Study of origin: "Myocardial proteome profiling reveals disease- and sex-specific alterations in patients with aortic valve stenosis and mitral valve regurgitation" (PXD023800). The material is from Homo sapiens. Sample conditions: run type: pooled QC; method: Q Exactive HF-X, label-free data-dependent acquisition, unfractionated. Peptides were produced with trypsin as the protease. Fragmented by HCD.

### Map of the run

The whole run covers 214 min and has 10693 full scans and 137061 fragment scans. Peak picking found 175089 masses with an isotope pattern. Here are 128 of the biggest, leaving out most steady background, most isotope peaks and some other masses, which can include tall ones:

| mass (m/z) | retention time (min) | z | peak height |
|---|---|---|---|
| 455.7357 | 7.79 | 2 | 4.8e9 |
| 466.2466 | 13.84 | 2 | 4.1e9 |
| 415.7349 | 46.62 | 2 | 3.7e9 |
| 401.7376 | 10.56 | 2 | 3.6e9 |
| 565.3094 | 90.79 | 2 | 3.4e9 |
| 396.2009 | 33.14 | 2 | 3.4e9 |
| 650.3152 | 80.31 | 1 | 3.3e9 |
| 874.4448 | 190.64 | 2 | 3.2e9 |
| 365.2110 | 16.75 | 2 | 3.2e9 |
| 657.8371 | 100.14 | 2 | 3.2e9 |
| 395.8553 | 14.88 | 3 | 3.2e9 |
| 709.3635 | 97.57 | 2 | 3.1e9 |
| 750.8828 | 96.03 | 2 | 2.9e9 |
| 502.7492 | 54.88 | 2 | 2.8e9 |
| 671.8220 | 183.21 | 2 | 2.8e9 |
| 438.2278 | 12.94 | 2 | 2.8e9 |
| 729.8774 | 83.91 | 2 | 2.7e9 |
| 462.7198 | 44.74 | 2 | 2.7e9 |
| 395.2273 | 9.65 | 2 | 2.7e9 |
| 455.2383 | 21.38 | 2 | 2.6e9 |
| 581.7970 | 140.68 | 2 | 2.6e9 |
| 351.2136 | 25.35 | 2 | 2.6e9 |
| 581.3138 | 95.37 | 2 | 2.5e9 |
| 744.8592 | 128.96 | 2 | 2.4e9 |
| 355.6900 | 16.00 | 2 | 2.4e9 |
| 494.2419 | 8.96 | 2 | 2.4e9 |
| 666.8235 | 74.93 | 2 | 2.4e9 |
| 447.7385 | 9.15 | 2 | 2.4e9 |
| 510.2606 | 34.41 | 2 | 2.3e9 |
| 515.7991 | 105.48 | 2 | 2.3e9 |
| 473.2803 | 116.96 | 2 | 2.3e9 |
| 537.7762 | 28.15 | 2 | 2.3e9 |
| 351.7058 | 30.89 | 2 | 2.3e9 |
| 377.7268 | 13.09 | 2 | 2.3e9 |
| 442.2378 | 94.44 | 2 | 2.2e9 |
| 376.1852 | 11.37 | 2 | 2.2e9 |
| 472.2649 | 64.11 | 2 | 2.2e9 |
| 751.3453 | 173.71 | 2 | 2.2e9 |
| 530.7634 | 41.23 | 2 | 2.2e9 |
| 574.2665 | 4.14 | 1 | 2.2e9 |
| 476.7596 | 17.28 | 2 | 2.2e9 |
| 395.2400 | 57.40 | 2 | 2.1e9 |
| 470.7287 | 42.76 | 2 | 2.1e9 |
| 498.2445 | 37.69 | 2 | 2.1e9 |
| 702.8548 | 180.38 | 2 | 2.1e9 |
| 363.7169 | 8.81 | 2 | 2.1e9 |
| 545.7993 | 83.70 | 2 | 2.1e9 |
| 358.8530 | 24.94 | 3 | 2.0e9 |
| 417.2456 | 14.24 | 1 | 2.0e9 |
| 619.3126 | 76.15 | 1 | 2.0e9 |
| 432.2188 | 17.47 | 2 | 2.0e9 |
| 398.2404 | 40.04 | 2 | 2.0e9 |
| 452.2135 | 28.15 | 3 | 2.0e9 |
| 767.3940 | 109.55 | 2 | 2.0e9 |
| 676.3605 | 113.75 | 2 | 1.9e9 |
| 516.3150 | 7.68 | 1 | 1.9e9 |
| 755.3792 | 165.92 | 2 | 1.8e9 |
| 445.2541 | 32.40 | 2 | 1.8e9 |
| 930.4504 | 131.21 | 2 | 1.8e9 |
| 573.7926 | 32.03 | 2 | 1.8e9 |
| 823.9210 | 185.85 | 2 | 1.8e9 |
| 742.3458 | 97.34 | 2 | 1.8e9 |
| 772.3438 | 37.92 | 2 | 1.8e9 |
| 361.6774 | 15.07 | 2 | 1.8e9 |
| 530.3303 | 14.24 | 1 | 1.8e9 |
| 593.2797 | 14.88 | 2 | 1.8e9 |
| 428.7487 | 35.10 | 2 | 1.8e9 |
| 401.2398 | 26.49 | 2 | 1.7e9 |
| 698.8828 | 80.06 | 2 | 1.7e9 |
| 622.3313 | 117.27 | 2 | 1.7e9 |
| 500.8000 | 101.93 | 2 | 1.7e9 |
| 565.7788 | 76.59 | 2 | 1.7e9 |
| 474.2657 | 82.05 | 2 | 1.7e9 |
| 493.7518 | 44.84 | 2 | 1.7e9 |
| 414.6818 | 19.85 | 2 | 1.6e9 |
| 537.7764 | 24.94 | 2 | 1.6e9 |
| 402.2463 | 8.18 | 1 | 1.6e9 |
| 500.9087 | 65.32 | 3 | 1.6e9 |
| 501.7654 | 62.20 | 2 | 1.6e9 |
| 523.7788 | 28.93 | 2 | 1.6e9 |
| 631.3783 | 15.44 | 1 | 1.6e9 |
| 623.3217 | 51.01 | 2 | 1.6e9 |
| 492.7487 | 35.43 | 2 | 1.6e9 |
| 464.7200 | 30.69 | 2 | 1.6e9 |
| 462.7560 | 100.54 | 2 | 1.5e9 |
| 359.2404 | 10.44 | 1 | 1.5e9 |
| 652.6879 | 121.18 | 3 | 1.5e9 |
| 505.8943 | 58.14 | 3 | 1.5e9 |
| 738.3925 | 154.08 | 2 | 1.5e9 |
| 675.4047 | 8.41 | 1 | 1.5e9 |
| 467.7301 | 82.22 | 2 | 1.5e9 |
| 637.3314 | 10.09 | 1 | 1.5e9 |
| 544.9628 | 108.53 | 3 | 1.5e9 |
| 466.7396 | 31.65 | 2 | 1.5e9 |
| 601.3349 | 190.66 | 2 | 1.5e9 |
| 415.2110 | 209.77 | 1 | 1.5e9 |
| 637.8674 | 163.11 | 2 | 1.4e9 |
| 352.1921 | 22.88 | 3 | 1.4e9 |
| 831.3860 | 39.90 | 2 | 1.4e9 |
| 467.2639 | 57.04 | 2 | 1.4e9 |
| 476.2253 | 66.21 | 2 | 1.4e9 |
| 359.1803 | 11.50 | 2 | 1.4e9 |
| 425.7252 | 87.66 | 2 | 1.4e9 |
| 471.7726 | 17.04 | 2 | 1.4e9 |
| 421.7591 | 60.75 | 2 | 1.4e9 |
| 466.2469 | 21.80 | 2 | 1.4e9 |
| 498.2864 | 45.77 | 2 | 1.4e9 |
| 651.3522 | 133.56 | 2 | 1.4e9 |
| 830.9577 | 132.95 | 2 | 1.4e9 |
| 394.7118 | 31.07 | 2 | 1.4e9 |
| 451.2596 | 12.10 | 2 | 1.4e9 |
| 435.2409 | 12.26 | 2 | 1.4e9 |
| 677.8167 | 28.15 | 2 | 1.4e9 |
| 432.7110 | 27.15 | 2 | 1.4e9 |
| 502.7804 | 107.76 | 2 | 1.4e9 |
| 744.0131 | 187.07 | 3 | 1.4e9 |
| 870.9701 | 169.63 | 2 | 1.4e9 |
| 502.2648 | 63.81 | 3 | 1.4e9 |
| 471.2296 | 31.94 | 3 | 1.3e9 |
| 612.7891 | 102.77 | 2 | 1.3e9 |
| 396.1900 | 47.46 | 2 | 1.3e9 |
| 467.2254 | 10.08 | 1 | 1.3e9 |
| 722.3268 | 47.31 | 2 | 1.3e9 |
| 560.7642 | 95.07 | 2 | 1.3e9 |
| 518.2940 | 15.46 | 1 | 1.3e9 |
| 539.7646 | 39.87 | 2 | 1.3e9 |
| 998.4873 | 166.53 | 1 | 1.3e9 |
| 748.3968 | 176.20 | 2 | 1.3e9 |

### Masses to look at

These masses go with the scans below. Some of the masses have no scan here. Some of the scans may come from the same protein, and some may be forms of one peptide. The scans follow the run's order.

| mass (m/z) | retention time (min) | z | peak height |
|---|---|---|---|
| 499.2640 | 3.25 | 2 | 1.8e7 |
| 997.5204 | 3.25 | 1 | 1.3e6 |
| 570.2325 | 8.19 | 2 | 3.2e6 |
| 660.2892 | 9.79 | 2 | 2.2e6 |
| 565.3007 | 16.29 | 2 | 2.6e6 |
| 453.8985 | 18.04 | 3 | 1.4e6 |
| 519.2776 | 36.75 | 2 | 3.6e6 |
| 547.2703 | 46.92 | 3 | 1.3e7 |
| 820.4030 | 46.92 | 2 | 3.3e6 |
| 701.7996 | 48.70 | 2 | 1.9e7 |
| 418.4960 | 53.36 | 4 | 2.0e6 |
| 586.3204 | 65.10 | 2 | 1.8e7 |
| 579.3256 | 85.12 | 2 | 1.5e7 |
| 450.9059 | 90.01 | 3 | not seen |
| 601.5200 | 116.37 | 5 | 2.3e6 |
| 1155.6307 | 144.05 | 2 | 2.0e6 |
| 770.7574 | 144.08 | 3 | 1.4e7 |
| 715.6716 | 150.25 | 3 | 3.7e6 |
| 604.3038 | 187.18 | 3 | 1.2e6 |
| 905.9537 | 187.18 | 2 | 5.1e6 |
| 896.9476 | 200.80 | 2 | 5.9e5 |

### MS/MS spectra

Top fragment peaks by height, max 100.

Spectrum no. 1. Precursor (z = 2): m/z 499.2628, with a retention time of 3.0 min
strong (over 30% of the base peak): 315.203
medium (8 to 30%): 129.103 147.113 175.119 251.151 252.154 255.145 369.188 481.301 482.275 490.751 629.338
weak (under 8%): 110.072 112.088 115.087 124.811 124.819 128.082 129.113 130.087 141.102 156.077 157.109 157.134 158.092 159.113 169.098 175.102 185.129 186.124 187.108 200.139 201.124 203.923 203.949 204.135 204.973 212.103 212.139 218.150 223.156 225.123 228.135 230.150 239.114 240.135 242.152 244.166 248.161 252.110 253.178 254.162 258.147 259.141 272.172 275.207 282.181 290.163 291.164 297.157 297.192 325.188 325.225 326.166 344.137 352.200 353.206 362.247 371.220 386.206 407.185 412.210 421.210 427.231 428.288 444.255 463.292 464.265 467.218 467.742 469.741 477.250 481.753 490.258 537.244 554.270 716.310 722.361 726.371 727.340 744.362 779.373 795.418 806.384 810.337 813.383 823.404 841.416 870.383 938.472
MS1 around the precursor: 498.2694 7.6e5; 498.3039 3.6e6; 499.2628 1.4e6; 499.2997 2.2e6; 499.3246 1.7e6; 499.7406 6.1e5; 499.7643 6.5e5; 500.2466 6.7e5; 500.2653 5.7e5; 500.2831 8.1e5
Candidate: RPDGQPATR
ID confidence: almost certain
Source protein: Basement membrane-specific heparan sulfate proteoglycan core protein (HSPG2, P98160)
Peak assignments: 112.088 immonium R-NH3 | 129.113 a1 | 157.109 y1-H2O | 158.092 y1-NH3 | 175.119 y1 | 254.162 b2 | 259.141 y2-NH3 | 297.157 internal QPA | 326.166 b6++ | 369.188 b3 | 412.210 b8++ | 421.210 y8++ | 427.231 y4-NH3 | 444.255 y4 | 490.258 p-H2O++ | 490.751 p-NH3++ | 537.244 b5-NH3 | 554.270 b5 | 629.338 y6 | 722.361 b7 | 727.340 y7-NH3 | 744.362 y7 | 806.384 b8-NH3 | 823.404 b8 | 841.416 y8

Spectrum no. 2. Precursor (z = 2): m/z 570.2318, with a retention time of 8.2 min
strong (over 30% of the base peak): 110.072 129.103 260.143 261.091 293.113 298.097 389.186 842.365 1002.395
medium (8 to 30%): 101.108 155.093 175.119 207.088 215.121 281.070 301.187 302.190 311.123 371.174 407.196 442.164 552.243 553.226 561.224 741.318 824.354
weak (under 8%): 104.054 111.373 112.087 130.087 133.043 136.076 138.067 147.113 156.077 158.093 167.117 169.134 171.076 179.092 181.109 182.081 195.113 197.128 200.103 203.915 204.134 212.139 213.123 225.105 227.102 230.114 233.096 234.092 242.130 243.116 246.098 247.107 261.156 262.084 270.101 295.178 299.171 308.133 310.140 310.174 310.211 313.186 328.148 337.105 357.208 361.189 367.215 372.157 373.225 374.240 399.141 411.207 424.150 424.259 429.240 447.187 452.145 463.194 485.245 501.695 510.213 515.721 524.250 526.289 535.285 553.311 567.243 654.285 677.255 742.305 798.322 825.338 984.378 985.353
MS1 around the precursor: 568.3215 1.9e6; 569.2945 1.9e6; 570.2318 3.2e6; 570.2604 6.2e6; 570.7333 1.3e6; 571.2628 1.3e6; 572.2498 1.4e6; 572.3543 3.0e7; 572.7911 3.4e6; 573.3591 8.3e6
Candidate: HC(+57.02)TSSSW(+31.99)SR
ID confidence: highly likely
Source protein: Basement membrane-specific heparan sulfate proteoglycan core protein (HSPG2, P98160)
Peak assignments: 110.072 immonium H | 112.087 immonium R-NH3 | 133.043 immonium C(cam) | 158.093 y1-NH3 | 175.119 y1 | 270.101 a2 | 298.097 b2 | 399.141 b3 | 463.194 y3-NH3 | 501.695 y8++ | 561.224 p-H2O++ | 654.285 y5 | 741.318 y6 | 824.354 y7-H2O | 825.338 y7-NH3 | 842.365 y7 | 984.378 y8-H2O | 1002.395 y8

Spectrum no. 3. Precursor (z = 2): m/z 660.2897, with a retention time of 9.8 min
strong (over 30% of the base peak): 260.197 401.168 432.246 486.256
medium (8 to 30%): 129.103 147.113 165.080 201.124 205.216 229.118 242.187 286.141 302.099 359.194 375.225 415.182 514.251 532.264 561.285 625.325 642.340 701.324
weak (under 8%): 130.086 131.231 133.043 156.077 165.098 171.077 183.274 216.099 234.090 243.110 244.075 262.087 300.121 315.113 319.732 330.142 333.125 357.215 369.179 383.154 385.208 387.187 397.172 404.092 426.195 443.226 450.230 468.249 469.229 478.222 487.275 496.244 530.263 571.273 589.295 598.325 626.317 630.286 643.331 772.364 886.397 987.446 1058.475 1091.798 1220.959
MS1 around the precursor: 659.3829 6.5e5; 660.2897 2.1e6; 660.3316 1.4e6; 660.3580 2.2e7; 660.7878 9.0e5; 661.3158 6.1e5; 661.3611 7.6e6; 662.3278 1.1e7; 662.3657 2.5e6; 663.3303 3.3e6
Candidate: C(+57.02)TATNAAGTTQSH
ID confidence: highly likely
Source protein: Basement membrane-specific heparan sulfate proteoglycan core protein (HSPG2, P98160)
Peak assignments: 133.043 a1 | 156.077 y1 | 234.090 a2 | 243.110 y2 | 244.075 b2-H2O | 262.087 b2 | 315.113 b3-H2O | 333.125 b3 | 571.273 y12-H2O++ | 630.286 y6 | 701.324 y7 | 772.364 y8 | 886.397 y9 | 987.446 y10 | 1058.475 y11

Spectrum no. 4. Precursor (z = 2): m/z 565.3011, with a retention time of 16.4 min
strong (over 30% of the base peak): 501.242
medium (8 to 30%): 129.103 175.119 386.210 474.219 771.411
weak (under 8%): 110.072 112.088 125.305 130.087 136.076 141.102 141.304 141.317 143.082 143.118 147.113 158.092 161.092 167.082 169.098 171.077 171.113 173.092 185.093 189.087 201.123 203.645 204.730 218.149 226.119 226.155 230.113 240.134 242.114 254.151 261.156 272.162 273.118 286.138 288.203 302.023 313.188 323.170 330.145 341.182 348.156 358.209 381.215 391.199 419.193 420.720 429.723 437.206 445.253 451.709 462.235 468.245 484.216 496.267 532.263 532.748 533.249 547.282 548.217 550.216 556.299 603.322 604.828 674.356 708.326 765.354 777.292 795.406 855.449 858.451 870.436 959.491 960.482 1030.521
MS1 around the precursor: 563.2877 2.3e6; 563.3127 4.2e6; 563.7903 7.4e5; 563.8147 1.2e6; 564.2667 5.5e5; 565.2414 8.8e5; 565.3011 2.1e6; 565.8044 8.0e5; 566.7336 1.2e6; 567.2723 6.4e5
Candidate: VATSPAGTAQAR
ID confidence: almost certain
Source protein: Basement membrane-specific heparan sulfate proteoglycan core protein (HSPG2, P98160)
Peak assignments: 112.088 immonium R-NH3 | 143.118 a2 | 158.092 y1-NH3 | 171.113 b2 | 175.119 y1 | 226.119 internal PAG | 230.113 internal AGT | 254.151 b3-H2O | 272.162 b3 | 286.138 internal TSP | 341.182 b4-H2O | 386.210 y8++ | 420.720 y9-H2O++ | 429.723 y9++ | 445.253 y4 | 556.299 p-H2O++ | 603.322 y6 | 674.356 y7 | 771.411 y8 | 858.451 y9 | 959.491 y10 | 1030.521 y11

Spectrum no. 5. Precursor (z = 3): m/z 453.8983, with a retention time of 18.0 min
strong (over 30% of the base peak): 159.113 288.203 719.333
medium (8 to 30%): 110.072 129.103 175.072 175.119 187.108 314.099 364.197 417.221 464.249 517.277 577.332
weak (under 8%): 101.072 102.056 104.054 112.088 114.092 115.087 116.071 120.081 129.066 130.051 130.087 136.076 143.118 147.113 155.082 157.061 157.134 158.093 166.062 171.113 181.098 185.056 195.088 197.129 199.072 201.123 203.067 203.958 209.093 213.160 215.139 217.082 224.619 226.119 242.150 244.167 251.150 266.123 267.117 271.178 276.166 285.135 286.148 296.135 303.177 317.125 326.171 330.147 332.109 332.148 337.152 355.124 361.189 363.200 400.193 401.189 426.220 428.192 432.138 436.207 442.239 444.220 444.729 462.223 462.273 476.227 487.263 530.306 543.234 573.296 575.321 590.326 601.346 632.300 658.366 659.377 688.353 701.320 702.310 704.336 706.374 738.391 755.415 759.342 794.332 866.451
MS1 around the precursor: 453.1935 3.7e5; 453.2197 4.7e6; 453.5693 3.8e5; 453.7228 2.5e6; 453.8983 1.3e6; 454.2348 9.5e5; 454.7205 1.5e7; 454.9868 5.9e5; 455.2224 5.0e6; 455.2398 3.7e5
Candidate: GHTPTQ(-17.03)PGALNQR
ID confidence: about even
Source protein: Basement membrane-specific heparan sulfate proteoglycan core protein (HSPG2, P98160), if the peptide is right
Peak assignments: 101.072 immonium Q | 110.072 immonium H | 112.088 immonium R-NH3 | 158.093 y1-NH3 | 175.119 y1 | 195.088 b2 | 286.148 y2-NH3 | 296.135 b3 | 303.177 y2 | 400.193 y3-NH3 | 417.221 y3 | 476.227 b5-H2O | 530.306 y4 | 601.346 y5 | 658.366 y6 | 738.391 y7-NH3 | 755.415 y7 | 759.342 b8 | 866.451 y8

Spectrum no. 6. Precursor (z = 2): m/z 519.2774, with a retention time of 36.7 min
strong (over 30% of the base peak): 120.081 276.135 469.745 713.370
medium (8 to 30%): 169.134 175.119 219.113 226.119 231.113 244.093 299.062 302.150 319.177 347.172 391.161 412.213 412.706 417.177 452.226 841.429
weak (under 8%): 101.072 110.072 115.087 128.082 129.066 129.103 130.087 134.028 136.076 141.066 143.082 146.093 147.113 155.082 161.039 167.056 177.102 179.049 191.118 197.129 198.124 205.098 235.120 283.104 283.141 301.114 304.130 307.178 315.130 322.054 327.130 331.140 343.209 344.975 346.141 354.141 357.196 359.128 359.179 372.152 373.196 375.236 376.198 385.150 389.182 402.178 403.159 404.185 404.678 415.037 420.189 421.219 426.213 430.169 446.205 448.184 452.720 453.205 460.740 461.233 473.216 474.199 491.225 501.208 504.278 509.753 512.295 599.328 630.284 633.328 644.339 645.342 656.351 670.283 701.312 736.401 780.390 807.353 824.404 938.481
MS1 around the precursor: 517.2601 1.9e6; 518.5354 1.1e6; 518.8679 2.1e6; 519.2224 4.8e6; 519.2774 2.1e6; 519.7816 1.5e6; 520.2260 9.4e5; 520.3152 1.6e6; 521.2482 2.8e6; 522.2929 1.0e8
Candidate: VPQGGSHSLR
ID confidence: almost certain
Source protein: Basement membrane-specific heparan sulfate proteoglycan core protein (HSPG2, P98160)
Peak assignments: 101.072 immonium Q | 110.072 immonium H | 169.134 a2 | 175.119 y1 | 197.129 b2 | 283.141 internal PQG | 307.178 b3-H2O | 375.236 y3 | 412.213 y8-H2O++ | 412.706 y8-NH3++ | 421.219 y8++ | 460.740 y9-H2O++ | 461.233 y9-NH3++ | 469.745 y9++ | 512.295 y4 | 599.328 y5 | 656.351 y6 | 713.370 y7 | 824.404 y8-NH3 | 841.429 y8 | 938.481 y9

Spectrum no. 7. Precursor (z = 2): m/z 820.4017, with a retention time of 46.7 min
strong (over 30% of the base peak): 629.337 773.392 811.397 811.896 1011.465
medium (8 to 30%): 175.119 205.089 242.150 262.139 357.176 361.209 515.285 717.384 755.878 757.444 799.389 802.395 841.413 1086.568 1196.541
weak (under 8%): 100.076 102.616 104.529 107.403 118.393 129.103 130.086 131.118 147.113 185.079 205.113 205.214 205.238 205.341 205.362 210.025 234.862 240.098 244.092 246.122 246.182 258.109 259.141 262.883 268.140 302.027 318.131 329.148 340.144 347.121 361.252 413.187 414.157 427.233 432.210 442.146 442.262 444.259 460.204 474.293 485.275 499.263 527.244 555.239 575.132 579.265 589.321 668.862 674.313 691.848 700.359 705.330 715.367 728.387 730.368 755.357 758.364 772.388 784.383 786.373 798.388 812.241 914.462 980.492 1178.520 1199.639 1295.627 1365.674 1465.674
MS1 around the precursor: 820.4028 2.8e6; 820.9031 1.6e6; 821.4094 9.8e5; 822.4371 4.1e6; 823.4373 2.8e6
Against scan 1, the neutral mass is about 642.28 Da heavier. Recurring here: that scan's y1, y4, y6 and y8. Shifted by that mass: that scan's b3 to 1011.465 (b8 here), b5 to 1196.541 (b10 here), b8 to 1465.674 (b13 here).
Candidate: EQAWQRPDGQPATR
ID confidence: almost certain
Source protein: Basement membrane-specific heparan sulfate proteoglycan core protein (HSPG2, P98160)
Peak assignments: 175.119 y1 | 240.098 b2-H2O | 258.109 b2 | 259.141 y2-NH3 | 329.148 b3 | 427.233 y4-NH3 | 444.259 y4 | 499.263 y9++ | 629.337 y6 | 674.313 b12-NH3++ | 691.848 y12++ | 755.878 y13++ | 799.389 b6 | 811.397 p-H2O++ | 811.896 p-NH3++ | 841.413 y8 | 980.492 y9-NH3 | 1011.465 b8 | 1178.520 b10-H2O | 1196.541 b10 | 1365.674 y12-NH3 | 1465.674 b13

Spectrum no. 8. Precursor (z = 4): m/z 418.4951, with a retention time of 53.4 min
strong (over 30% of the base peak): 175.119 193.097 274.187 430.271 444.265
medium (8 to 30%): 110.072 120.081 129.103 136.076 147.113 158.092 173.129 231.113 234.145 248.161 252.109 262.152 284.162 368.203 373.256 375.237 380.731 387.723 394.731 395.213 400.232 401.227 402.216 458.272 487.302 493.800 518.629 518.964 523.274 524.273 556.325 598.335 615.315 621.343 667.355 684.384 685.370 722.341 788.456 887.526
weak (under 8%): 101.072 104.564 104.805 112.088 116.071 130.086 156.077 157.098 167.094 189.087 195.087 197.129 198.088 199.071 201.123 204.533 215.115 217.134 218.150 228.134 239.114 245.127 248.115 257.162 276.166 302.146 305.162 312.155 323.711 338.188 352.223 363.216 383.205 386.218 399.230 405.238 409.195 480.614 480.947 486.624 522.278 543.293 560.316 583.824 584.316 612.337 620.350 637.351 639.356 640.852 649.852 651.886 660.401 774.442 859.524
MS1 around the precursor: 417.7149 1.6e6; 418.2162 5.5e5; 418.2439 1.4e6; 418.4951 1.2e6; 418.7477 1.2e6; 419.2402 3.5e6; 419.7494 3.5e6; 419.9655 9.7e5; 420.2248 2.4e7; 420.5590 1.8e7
Candidate: VGGHLRPGIVQ(-17.03)SGGVVR
ID confidence: about even
Source protein: Basement membrane-specific heparan sulfate proteoglycan core protein (HSPG2, P98160), if the peptide is right
Peak assignments: 110.072 immonium H | 112.088 immonium R-NH3 | 129.103 a2 | 157.098 b2 | 158.092 y1-NH3 | 167.094 internal GH-CO | 175.119 y1 | 195.087 internal GH | 199.071 internal Q(-17.03)S | 252.109 internal GGH | 257.162 y2-NH3 | 274.187 y2 | 373.256 y3 | 387.723 b8++ | 430.271 y4 | 444.265 b9++ | 486.624 y14+++ | 487.302 y5 | 493.800 b10++ | 556.325 y6-H2O | 583.824 b12-H2O++ | 584.316 b12-NH3++ | 612.337 b13-H2O++ | 621.343 b13++ | 640.852 b14-H2O++ | 649.852 b14++ | 651.886 y13-H2O++ | 667.355 y7-H2O | 685.370 y7 | 774.442 b8 | 859.524 a9 | 887.526 b9

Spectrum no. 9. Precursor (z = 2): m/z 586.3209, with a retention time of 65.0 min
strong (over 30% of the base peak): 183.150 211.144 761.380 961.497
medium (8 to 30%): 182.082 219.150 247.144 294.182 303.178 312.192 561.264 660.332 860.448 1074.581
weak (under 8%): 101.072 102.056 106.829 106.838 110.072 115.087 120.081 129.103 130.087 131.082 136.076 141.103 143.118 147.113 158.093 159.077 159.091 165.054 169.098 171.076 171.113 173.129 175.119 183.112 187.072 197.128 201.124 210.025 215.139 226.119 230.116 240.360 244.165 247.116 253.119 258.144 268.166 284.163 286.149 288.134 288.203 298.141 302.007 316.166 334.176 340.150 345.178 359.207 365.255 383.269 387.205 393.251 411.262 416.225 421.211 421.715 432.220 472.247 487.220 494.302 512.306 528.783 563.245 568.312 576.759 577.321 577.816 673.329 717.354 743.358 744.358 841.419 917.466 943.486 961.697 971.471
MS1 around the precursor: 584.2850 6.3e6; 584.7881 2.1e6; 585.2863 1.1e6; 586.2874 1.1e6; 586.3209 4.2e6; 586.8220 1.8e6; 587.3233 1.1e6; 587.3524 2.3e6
Candidate: PITVTVEEQR
ID confidence: almost certain
Source protein: Basement membrane-specific heparan sulfate proteoglycan core protein (HSPG2, P98160)
Peak assignments: 101.072 immonium Q | 102.056 immonium E | 158.093 y1-NH3 | 173.129 internal TV-CO | 175.119 y1 | 183.112 internal TV-H2O | 183.150 a2 | 197.128 internal IT-H2O | 201.124 internal TV | 211.144 b2 | 215.139 internal IT | 286.149 y2-NH3 | 294.182 b3-H2O | 303.178 y2 | 312.192 b3 | 393.251 b4-H2O | 411.262 b4 | 432.220 y3 | 472.247 y8-H2O++ | 494.302 b5-H2O | 512.306 b5 | 528.783 y9-H2O++ | 561.264 y4 | 660.332 y5 | 744.358 y6-NH3 | 761.380 y6 | 860.448 y7 | 943.486 y8-H2O | 961.497 y8 | 1074.581 y9

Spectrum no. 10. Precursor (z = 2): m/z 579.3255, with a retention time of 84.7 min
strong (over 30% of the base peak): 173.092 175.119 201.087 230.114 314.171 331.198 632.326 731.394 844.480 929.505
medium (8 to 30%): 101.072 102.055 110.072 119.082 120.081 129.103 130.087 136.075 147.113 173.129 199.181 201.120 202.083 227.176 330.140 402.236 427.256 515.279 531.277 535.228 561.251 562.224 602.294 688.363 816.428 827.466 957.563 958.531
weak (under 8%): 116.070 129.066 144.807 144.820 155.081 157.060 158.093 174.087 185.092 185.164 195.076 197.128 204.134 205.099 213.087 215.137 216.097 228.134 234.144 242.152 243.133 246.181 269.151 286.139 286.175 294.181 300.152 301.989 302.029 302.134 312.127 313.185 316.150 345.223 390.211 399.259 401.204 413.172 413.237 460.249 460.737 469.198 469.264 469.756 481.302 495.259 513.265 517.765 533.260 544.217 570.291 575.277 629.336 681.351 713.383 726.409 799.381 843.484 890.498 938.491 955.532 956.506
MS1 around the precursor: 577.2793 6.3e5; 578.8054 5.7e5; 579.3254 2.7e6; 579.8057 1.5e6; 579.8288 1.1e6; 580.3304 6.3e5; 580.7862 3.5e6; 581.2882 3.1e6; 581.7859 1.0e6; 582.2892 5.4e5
Candidate: AELLVTEAPSK
ID confidence: almost certain
Source protein: Basement membrane-specific heparan sulfate proteoglycan core protein (HSPG2, P98160)
Peak assignments: 102.055 immonium E | 129.103 y1-H2O | 130.087 y1-NH3 | 147.113 y1 | 173.092 a2 | 185.092 internal PS | 199.181 internal LL-CO | 201.087 b2 | 227.176 internal LL | 234.144 y2 | 243.133 internal EL | 286.175 a3 | 302.134 internal TEA | 313.185 y3-H2O | 314.171 b3 | 331.198 y3 | 399.259 a4 | 401.204 internal VTEA | 402.236 y4 | 427.256 b4 | 513.265 y5-H2O | 531.277 y5 | 632.326 y6 | 713.383 y7-H2O | 731.394 y7 | 844.480 y8 | 957.563 y9

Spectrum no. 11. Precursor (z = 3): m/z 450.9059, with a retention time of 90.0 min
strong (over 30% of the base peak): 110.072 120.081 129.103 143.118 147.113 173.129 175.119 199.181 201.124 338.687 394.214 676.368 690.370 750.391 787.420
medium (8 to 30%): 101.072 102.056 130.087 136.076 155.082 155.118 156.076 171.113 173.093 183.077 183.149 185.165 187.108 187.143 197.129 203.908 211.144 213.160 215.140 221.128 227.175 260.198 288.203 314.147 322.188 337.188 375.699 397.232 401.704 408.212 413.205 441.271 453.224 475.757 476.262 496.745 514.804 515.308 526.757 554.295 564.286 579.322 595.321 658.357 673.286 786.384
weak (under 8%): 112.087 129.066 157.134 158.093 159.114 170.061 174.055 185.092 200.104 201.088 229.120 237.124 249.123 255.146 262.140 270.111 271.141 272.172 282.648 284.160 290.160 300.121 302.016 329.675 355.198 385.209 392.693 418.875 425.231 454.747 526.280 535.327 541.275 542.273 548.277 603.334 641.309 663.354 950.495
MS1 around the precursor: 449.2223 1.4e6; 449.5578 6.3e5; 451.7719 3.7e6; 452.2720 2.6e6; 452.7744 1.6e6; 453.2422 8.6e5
Candidate: EASITVSVLHGTH
ID confidence: almost certain
Source protein: Basement membrane-specific heparan sulfate proteoglycan core protein (HSPG2, P98160)
Peak assignments: 102.056 a1 | 110.072 immonium H | 129.066 y2++ | 156.076 y1 | 173.093 a2 | 183.077 b2-H2O | 201.088 b2 | 270.111 b3-H2O | 282.648 y5++ | 314.147 y3 | 375.699 y7++ | 425.231 y8++ | 475.757 y9++ | 476.262 y9++ isotope | 564.286 y5 | 663.354 y6 | 750.391 y7 | 787.420 b8 | 950.495 y9

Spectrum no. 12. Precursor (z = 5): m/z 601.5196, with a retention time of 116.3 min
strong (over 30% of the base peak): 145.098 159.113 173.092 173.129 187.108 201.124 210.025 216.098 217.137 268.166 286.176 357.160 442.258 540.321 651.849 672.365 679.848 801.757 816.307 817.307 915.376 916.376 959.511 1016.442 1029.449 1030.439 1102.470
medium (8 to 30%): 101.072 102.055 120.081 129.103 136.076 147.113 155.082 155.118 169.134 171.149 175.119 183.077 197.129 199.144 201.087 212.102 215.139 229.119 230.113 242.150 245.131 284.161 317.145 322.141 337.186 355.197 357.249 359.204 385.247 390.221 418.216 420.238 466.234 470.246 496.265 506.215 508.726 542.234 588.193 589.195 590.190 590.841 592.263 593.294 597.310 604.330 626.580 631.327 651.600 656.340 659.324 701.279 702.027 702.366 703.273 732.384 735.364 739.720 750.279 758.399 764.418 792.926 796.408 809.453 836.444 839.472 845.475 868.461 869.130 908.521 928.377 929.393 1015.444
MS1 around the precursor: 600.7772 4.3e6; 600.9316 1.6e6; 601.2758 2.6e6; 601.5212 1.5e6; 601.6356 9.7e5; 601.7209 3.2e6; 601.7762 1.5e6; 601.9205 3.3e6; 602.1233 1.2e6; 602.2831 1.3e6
Candidate: EASITVSVLHGTHSGPSYTPVPGSTRPIR
ID confidence: almost certain
Source protein: Basement membrane-specific heparan sulfate proteoglycan core protein (HSPG2, P98160)
Peak assignments: 102.055 a1 | 136.076 immonium Y | 173.092 a2 | 175.119 y1 | 183.077 b2-H2O | 201.087 b2 | 442.258 y8++ | 540.321 y10++ | 590.841 y11++ | 656.340 y19+++ | 672.365 y12++ | 702.027 y20+++ | 702.366 y20+++ isotope | 739.720 y21+++ | 764.418 y14++ | 792.926 y15++ | 801.757 y23+++ | 836.444 y16++ | 868.461 y25+++

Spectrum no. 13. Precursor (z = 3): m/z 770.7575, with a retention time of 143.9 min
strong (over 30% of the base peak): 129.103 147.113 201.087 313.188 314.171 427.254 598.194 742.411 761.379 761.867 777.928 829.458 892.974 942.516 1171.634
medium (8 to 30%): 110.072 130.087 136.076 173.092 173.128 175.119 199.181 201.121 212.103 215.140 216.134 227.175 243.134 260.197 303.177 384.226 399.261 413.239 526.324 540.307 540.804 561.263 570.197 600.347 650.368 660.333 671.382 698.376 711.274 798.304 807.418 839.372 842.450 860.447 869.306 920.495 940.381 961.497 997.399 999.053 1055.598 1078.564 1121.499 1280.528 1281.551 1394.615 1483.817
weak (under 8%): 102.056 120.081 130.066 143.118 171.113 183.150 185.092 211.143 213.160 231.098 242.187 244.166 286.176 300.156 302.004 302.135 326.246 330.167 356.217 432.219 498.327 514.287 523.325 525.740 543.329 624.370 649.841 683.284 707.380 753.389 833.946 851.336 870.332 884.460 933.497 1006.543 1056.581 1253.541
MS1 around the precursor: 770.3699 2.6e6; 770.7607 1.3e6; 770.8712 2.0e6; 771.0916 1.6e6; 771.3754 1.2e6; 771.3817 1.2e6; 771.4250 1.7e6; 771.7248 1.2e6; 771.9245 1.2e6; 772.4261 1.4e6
Against scan 9, the neutral mass is about 1138.62 Da heavier. Recurring here: that scan's y1, y2, y3, y4, y5, y6, y7 and y8.
Candidate: AELLVTEAPSKPITVTVEEQR
ID confidence: almost certain
Source protein: Basement membrane-specific heparan sulfate proteoglycan core protein (HSPG2, P98160)
Peak assignments: 102.056 immonium E | 173.092 a2 | 175.119 y1 | 183.150 internal PI-CO | 185.092 internal PS | 199.181 internal LL-CO | 201.087 b2 | 211.143 internal PI | 213.160 internal LV | 215.140 internal IT | 216.134 internal SK | 227.175 internal LL | 231.098 internal TE | 243.134 internal EL | 286.176 a3 | 302.135 internal TEA | 303.177 y2 | 313.188 internal PSK | 314.171 b3 | 326.246 internal LLV | 330.167 internal VTE | 356.217 internal ELL | 384.226 internal APSK | 399.261 a4 | 427.254 b4 | 432.219 y3 | 498.327 a5 | 523.325 internal PSKPI | 526.324 b5 | 561.263 y4 | 624.370 internal PSKPIT | 650.368 y11++ | 660.333 y5 | 742.411 y13++ | 761.379 y6 | 777.928 y14++ | 833.946 y15-NH3++ | 842.450 y15++ | 860.447 y7 | 884.460 y16-NH3++ | 892.974 y16++ | 933.497 y17-H2O++ | 942.516 y17++ | 961.497 y8 | 999.053 y18++ | 1055.598 y19++ | 1056.581 y9-H2O | 1171.634 y10 | 1483.817 y13

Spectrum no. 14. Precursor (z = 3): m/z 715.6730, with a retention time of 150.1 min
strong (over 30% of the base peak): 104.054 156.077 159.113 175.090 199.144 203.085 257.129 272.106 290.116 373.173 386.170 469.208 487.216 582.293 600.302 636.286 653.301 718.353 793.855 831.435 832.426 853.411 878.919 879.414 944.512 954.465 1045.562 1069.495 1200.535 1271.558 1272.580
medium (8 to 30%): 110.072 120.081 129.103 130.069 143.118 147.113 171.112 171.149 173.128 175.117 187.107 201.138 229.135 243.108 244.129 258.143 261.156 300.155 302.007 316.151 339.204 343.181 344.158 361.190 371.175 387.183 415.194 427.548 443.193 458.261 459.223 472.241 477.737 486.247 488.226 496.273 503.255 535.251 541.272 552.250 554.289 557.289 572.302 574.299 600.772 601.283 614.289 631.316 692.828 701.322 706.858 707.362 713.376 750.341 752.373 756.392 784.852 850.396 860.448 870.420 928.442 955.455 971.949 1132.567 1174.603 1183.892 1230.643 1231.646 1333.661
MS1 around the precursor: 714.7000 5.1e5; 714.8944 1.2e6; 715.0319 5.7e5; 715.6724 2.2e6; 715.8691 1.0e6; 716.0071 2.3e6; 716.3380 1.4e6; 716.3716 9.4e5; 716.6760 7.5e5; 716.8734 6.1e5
Candidate: MASVGLSDIAMDTTVTHATSH
ID confidence: almost certain
Source protein: Basement membrane-specific heparan sulfate proteoglycan core protein (HSPG2, P98160)
Peak assignments: 104.054 immonium M | 110.072 immonium H | 156.077 y1 | 175.090 a2 | 203.085 b2 | 243.108 y2 | 244.129 internal SVG | 258.143 internal ASV | 272.106 b3-H2O | 290.116 b3 | 300.155 internal DIA | 316.151 internal LSD | 344.158 y3 | 371.175 b4-H2O | 373.173 internal GLSD | 415.194 y4 | 477.737 y9++ | 535.251 y10++ | 541.272 b6-H2O | 552.250 y5 | 600.772 y11++ | 636.286 y12++ | 653.301 y6 | 692.828 y13++ | 750.341 y14++ | 752.373 y7 | 784.852 y15-H2O++ | 793.855 y15++ | 850.396 y16++ | 853.411 y8 | 878.919 y17++ | 879.414 y17++ isotope | 928.442 y18++ | 954.465 y9 | 971.949 y19++ | 1069.495 y10 | 1200.535 y11 | 1271.558 y12

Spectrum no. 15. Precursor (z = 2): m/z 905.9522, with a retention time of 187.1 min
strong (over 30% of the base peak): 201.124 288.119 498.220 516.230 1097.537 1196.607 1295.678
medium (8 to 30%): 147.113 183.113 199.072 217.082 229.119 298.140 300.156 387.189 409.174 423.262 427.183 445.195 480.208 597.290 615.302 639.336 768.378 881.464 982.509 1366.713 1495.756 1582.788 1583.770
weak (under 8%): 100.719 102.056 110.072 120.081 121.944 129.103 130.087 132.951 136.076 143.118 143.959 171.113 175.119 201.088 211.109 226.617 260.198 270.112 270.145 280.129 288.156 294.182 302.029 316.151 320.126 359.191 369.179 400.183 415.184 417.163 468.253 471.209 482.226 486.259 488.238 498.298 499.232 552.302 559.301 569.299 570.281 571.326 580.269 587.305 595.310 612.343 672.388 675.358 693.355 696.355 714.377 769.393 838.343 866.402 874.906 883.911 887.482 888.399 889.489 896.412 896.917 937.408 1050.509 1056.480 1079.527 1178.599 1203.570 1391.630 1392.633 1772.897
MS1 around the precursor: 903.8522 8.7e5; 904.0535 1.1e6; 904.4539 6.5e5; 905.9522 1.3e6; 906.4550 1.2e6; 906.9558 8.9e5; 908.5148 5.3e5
Candidate: EVSEAVVDTLESEYLK
ID confidence: almost certain
Source protein: Basement membrane-specific heparan sulfate proteoglycan core protein (HSPG2, P98160)
Peak assignments: 102.056 a1 | 129.103 y1-H2O | 130.087 y1-NH3 | 136.076 immonium Y | 143.118 internal AV-CO | 147.113 y1 | 171.113 internal AV | 199.072 internal SE-H2O | 201.088 internal EA | 201.124 a2 | 211.109 b2-H2O | 217.082 internal SE | 229.119 b2 | 260.198 y2 | 270.112 internal SEA-H2O | 288.119 internal SEA | 288.156 a3 | 298.140 b3-H2O | 300.156 internal EAV | 316.151 b3 | 387.189 internal VSEA | 423.262 y3 | 427.183 b4-H2O | 445.195 b4 | 488.238 a5 | 498.220 b5-H2O | 516.230 b5 | 552.302 y4 | 587.305 a6 | 597.290 b6-H2O | 615.302 b6 | 639.336 y5 | 696.355 b7-H2O | 768.378 y6 | 881.464 y7 | 982.509 y8 | 1079.527 y9-H2O | 1097.537 y9 | 1178.599 y10-H2O | 1196.607 y10 | 1295.678 y11 | 1366.713 y12 | 1495.756 y13 | 1582.788 y14

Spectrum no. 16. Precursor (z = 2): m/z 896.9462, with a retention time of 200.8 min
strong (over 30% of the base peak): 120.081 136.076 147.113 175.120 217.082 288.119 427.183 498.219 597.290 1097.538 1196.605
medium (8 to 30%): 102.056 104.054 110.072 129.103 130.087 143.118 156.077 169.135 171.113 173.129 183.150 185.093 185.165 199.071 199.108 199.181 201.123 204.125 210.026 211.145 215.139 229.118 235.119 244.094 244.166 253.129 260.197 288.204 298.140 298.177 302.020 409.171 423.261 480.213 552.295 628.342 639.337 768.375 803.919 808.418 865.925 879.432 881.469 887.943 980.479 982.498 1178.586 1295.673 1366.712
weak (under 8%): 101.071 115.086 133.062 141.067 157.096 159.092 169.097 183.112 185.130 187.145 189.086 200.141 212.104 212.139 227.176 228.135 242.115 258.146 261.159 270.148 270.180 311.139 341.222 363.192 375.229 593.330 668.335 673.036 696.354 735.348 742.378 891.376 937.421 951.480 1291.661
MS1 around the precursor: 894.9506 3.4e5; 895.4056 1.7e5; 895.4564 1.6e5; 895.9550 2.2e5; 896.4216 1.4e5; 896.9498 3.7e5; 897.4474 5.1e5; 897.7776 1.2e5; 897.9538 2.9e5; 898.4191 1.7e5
Against scan 15, the neutral mass is about 18.01 Da lighter. Recurring here: that scan's y3, y5, y6, y7, y9, y10, y11 and y12. Moved by the same mass: scan 15's b4 to 427.183, b5 to 498.219, b6 to 597.290.
Candidate: EVSE(-18.01)AVVDTLESEYLK
ID confidence: about even
Competing matches: EVS(-18.01)EAVVDTLESEYLK (less likely)
Same sequence; the site is what is uncertain.
Source protein: Basement membrane-specific heparan sulfate proteoglycan core protein (HSPG2, P98160)
Peak assignments, assuming the first: 102.056 a1 | 129.103 y1-H2O | 130.087 y1-NH3 | 136.076 immonium Y | 143.118 internal AV-CO | 147.113 y1 | 171.113 internal AV | 187.145 internal TL-CO | 189.086 internal DT-CO | 199.071 internal SE(-18.01) | 201.123 a2 | 215.139 internal TL | 217.082 internal DT | 229.118 b2 | 260.197 y2 | 270.180 internal AVV | 298.140 b3-H2O | 409.171 b4-H2O | 423.261 y3 | 427.183 b4 | 480.213 b5-H2O | 498.219 b5 | 597.290 b6 | 639.337 y5 | 696.354 b7 | 768.375 y6 | 881.469 y7 | 887.943 p-H2O++ | 1097.538 y9 | 1178.586 y10-H2O | 1196.605 y10 | 1295.673 y11 | 1366.712 y12

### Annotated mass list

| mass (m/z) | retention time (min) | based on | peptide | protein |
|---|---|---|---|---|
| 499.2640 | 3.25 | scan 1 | RPDGQPATR | HSPG2 |
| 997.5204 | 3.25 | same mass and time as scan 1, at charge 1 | RPDGQPATR | HSPG2 |
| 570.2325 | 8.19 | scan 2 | HC(+57.02)TSSSW(+31.99)SR | HSPG2 |
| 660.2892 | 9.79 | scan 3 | C(+57.02)TATNAAGTTQSH | HSPG2 |
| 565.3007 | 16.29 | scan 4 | VATSPAGTAQAR | HSPG2 |
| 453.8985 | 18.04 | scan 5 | GHTPTQ(-17.03)PGALNQR (only a guess) | HSPG2, if the peptide is right |
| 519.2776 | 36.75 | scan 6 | VPQGGSHSLR | HSPG2 |
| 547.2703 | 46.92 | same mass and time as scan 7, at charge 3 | EQAWQRPDGQPATR | HSPG2 |
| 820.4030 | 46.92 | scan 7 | EQAWQRPDGQPATR | HSPG2 |
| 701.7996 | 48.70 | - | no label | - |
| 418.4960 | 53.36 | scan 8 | VGGHLRPGIVQ(-17.03)SGGVVR (only a guess) | HSPG2, if the peptide is right |
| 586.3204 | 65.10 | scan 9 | PITVTVEEQR | HSPG2 |
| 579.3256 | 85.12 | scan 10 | AELLVTEAPSK | HSPG2 |
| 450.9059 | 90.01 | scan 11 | EASITVSVLHGTH | HSPG2 |
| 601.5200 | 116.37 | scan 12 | EASITVSVLHGTHSGPSYTPVPGSTRPIR | HSPG2 |
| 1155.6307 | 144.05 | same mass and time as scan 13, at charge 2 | AELLVTEAPSKPITVTVEEQR | HSPG2 |
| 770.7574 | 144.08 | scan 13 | AELLVTEAPSKPITVTVEEQR | HSPG2 |
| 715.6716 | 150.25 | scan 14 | MASVGLSDIAMDTTVTHATSH | HSPG2 |
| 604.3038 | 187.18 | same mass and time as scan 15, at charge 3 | EVSEAVVDTLESEYLK | HSPG2 |
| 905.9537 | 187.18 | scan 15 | EVSEAVVDTLESEYLK | HSPG2 |
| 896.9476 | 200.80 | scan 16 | EVSE(-18.01)AVVDTLESEYLK (site uncertain) | HSPG2 |

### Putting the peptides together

- Scans 1, 2, 3, 4, 6, 7, 9, 10, 11, 12, 13, 14, 15 and 16: 13 peptides of Basement membrane-specific heparan sulfate proteoglycan core protein (HSPG2, P98160). These scans cover residues 110-125, 702-722, 932-940, 1061-1074, 1688-1697, 1759-1779, 2026-2037, 2127-2155 and 3555-3567 of its 4391 residues. Scans 5 and 8 may belong here too.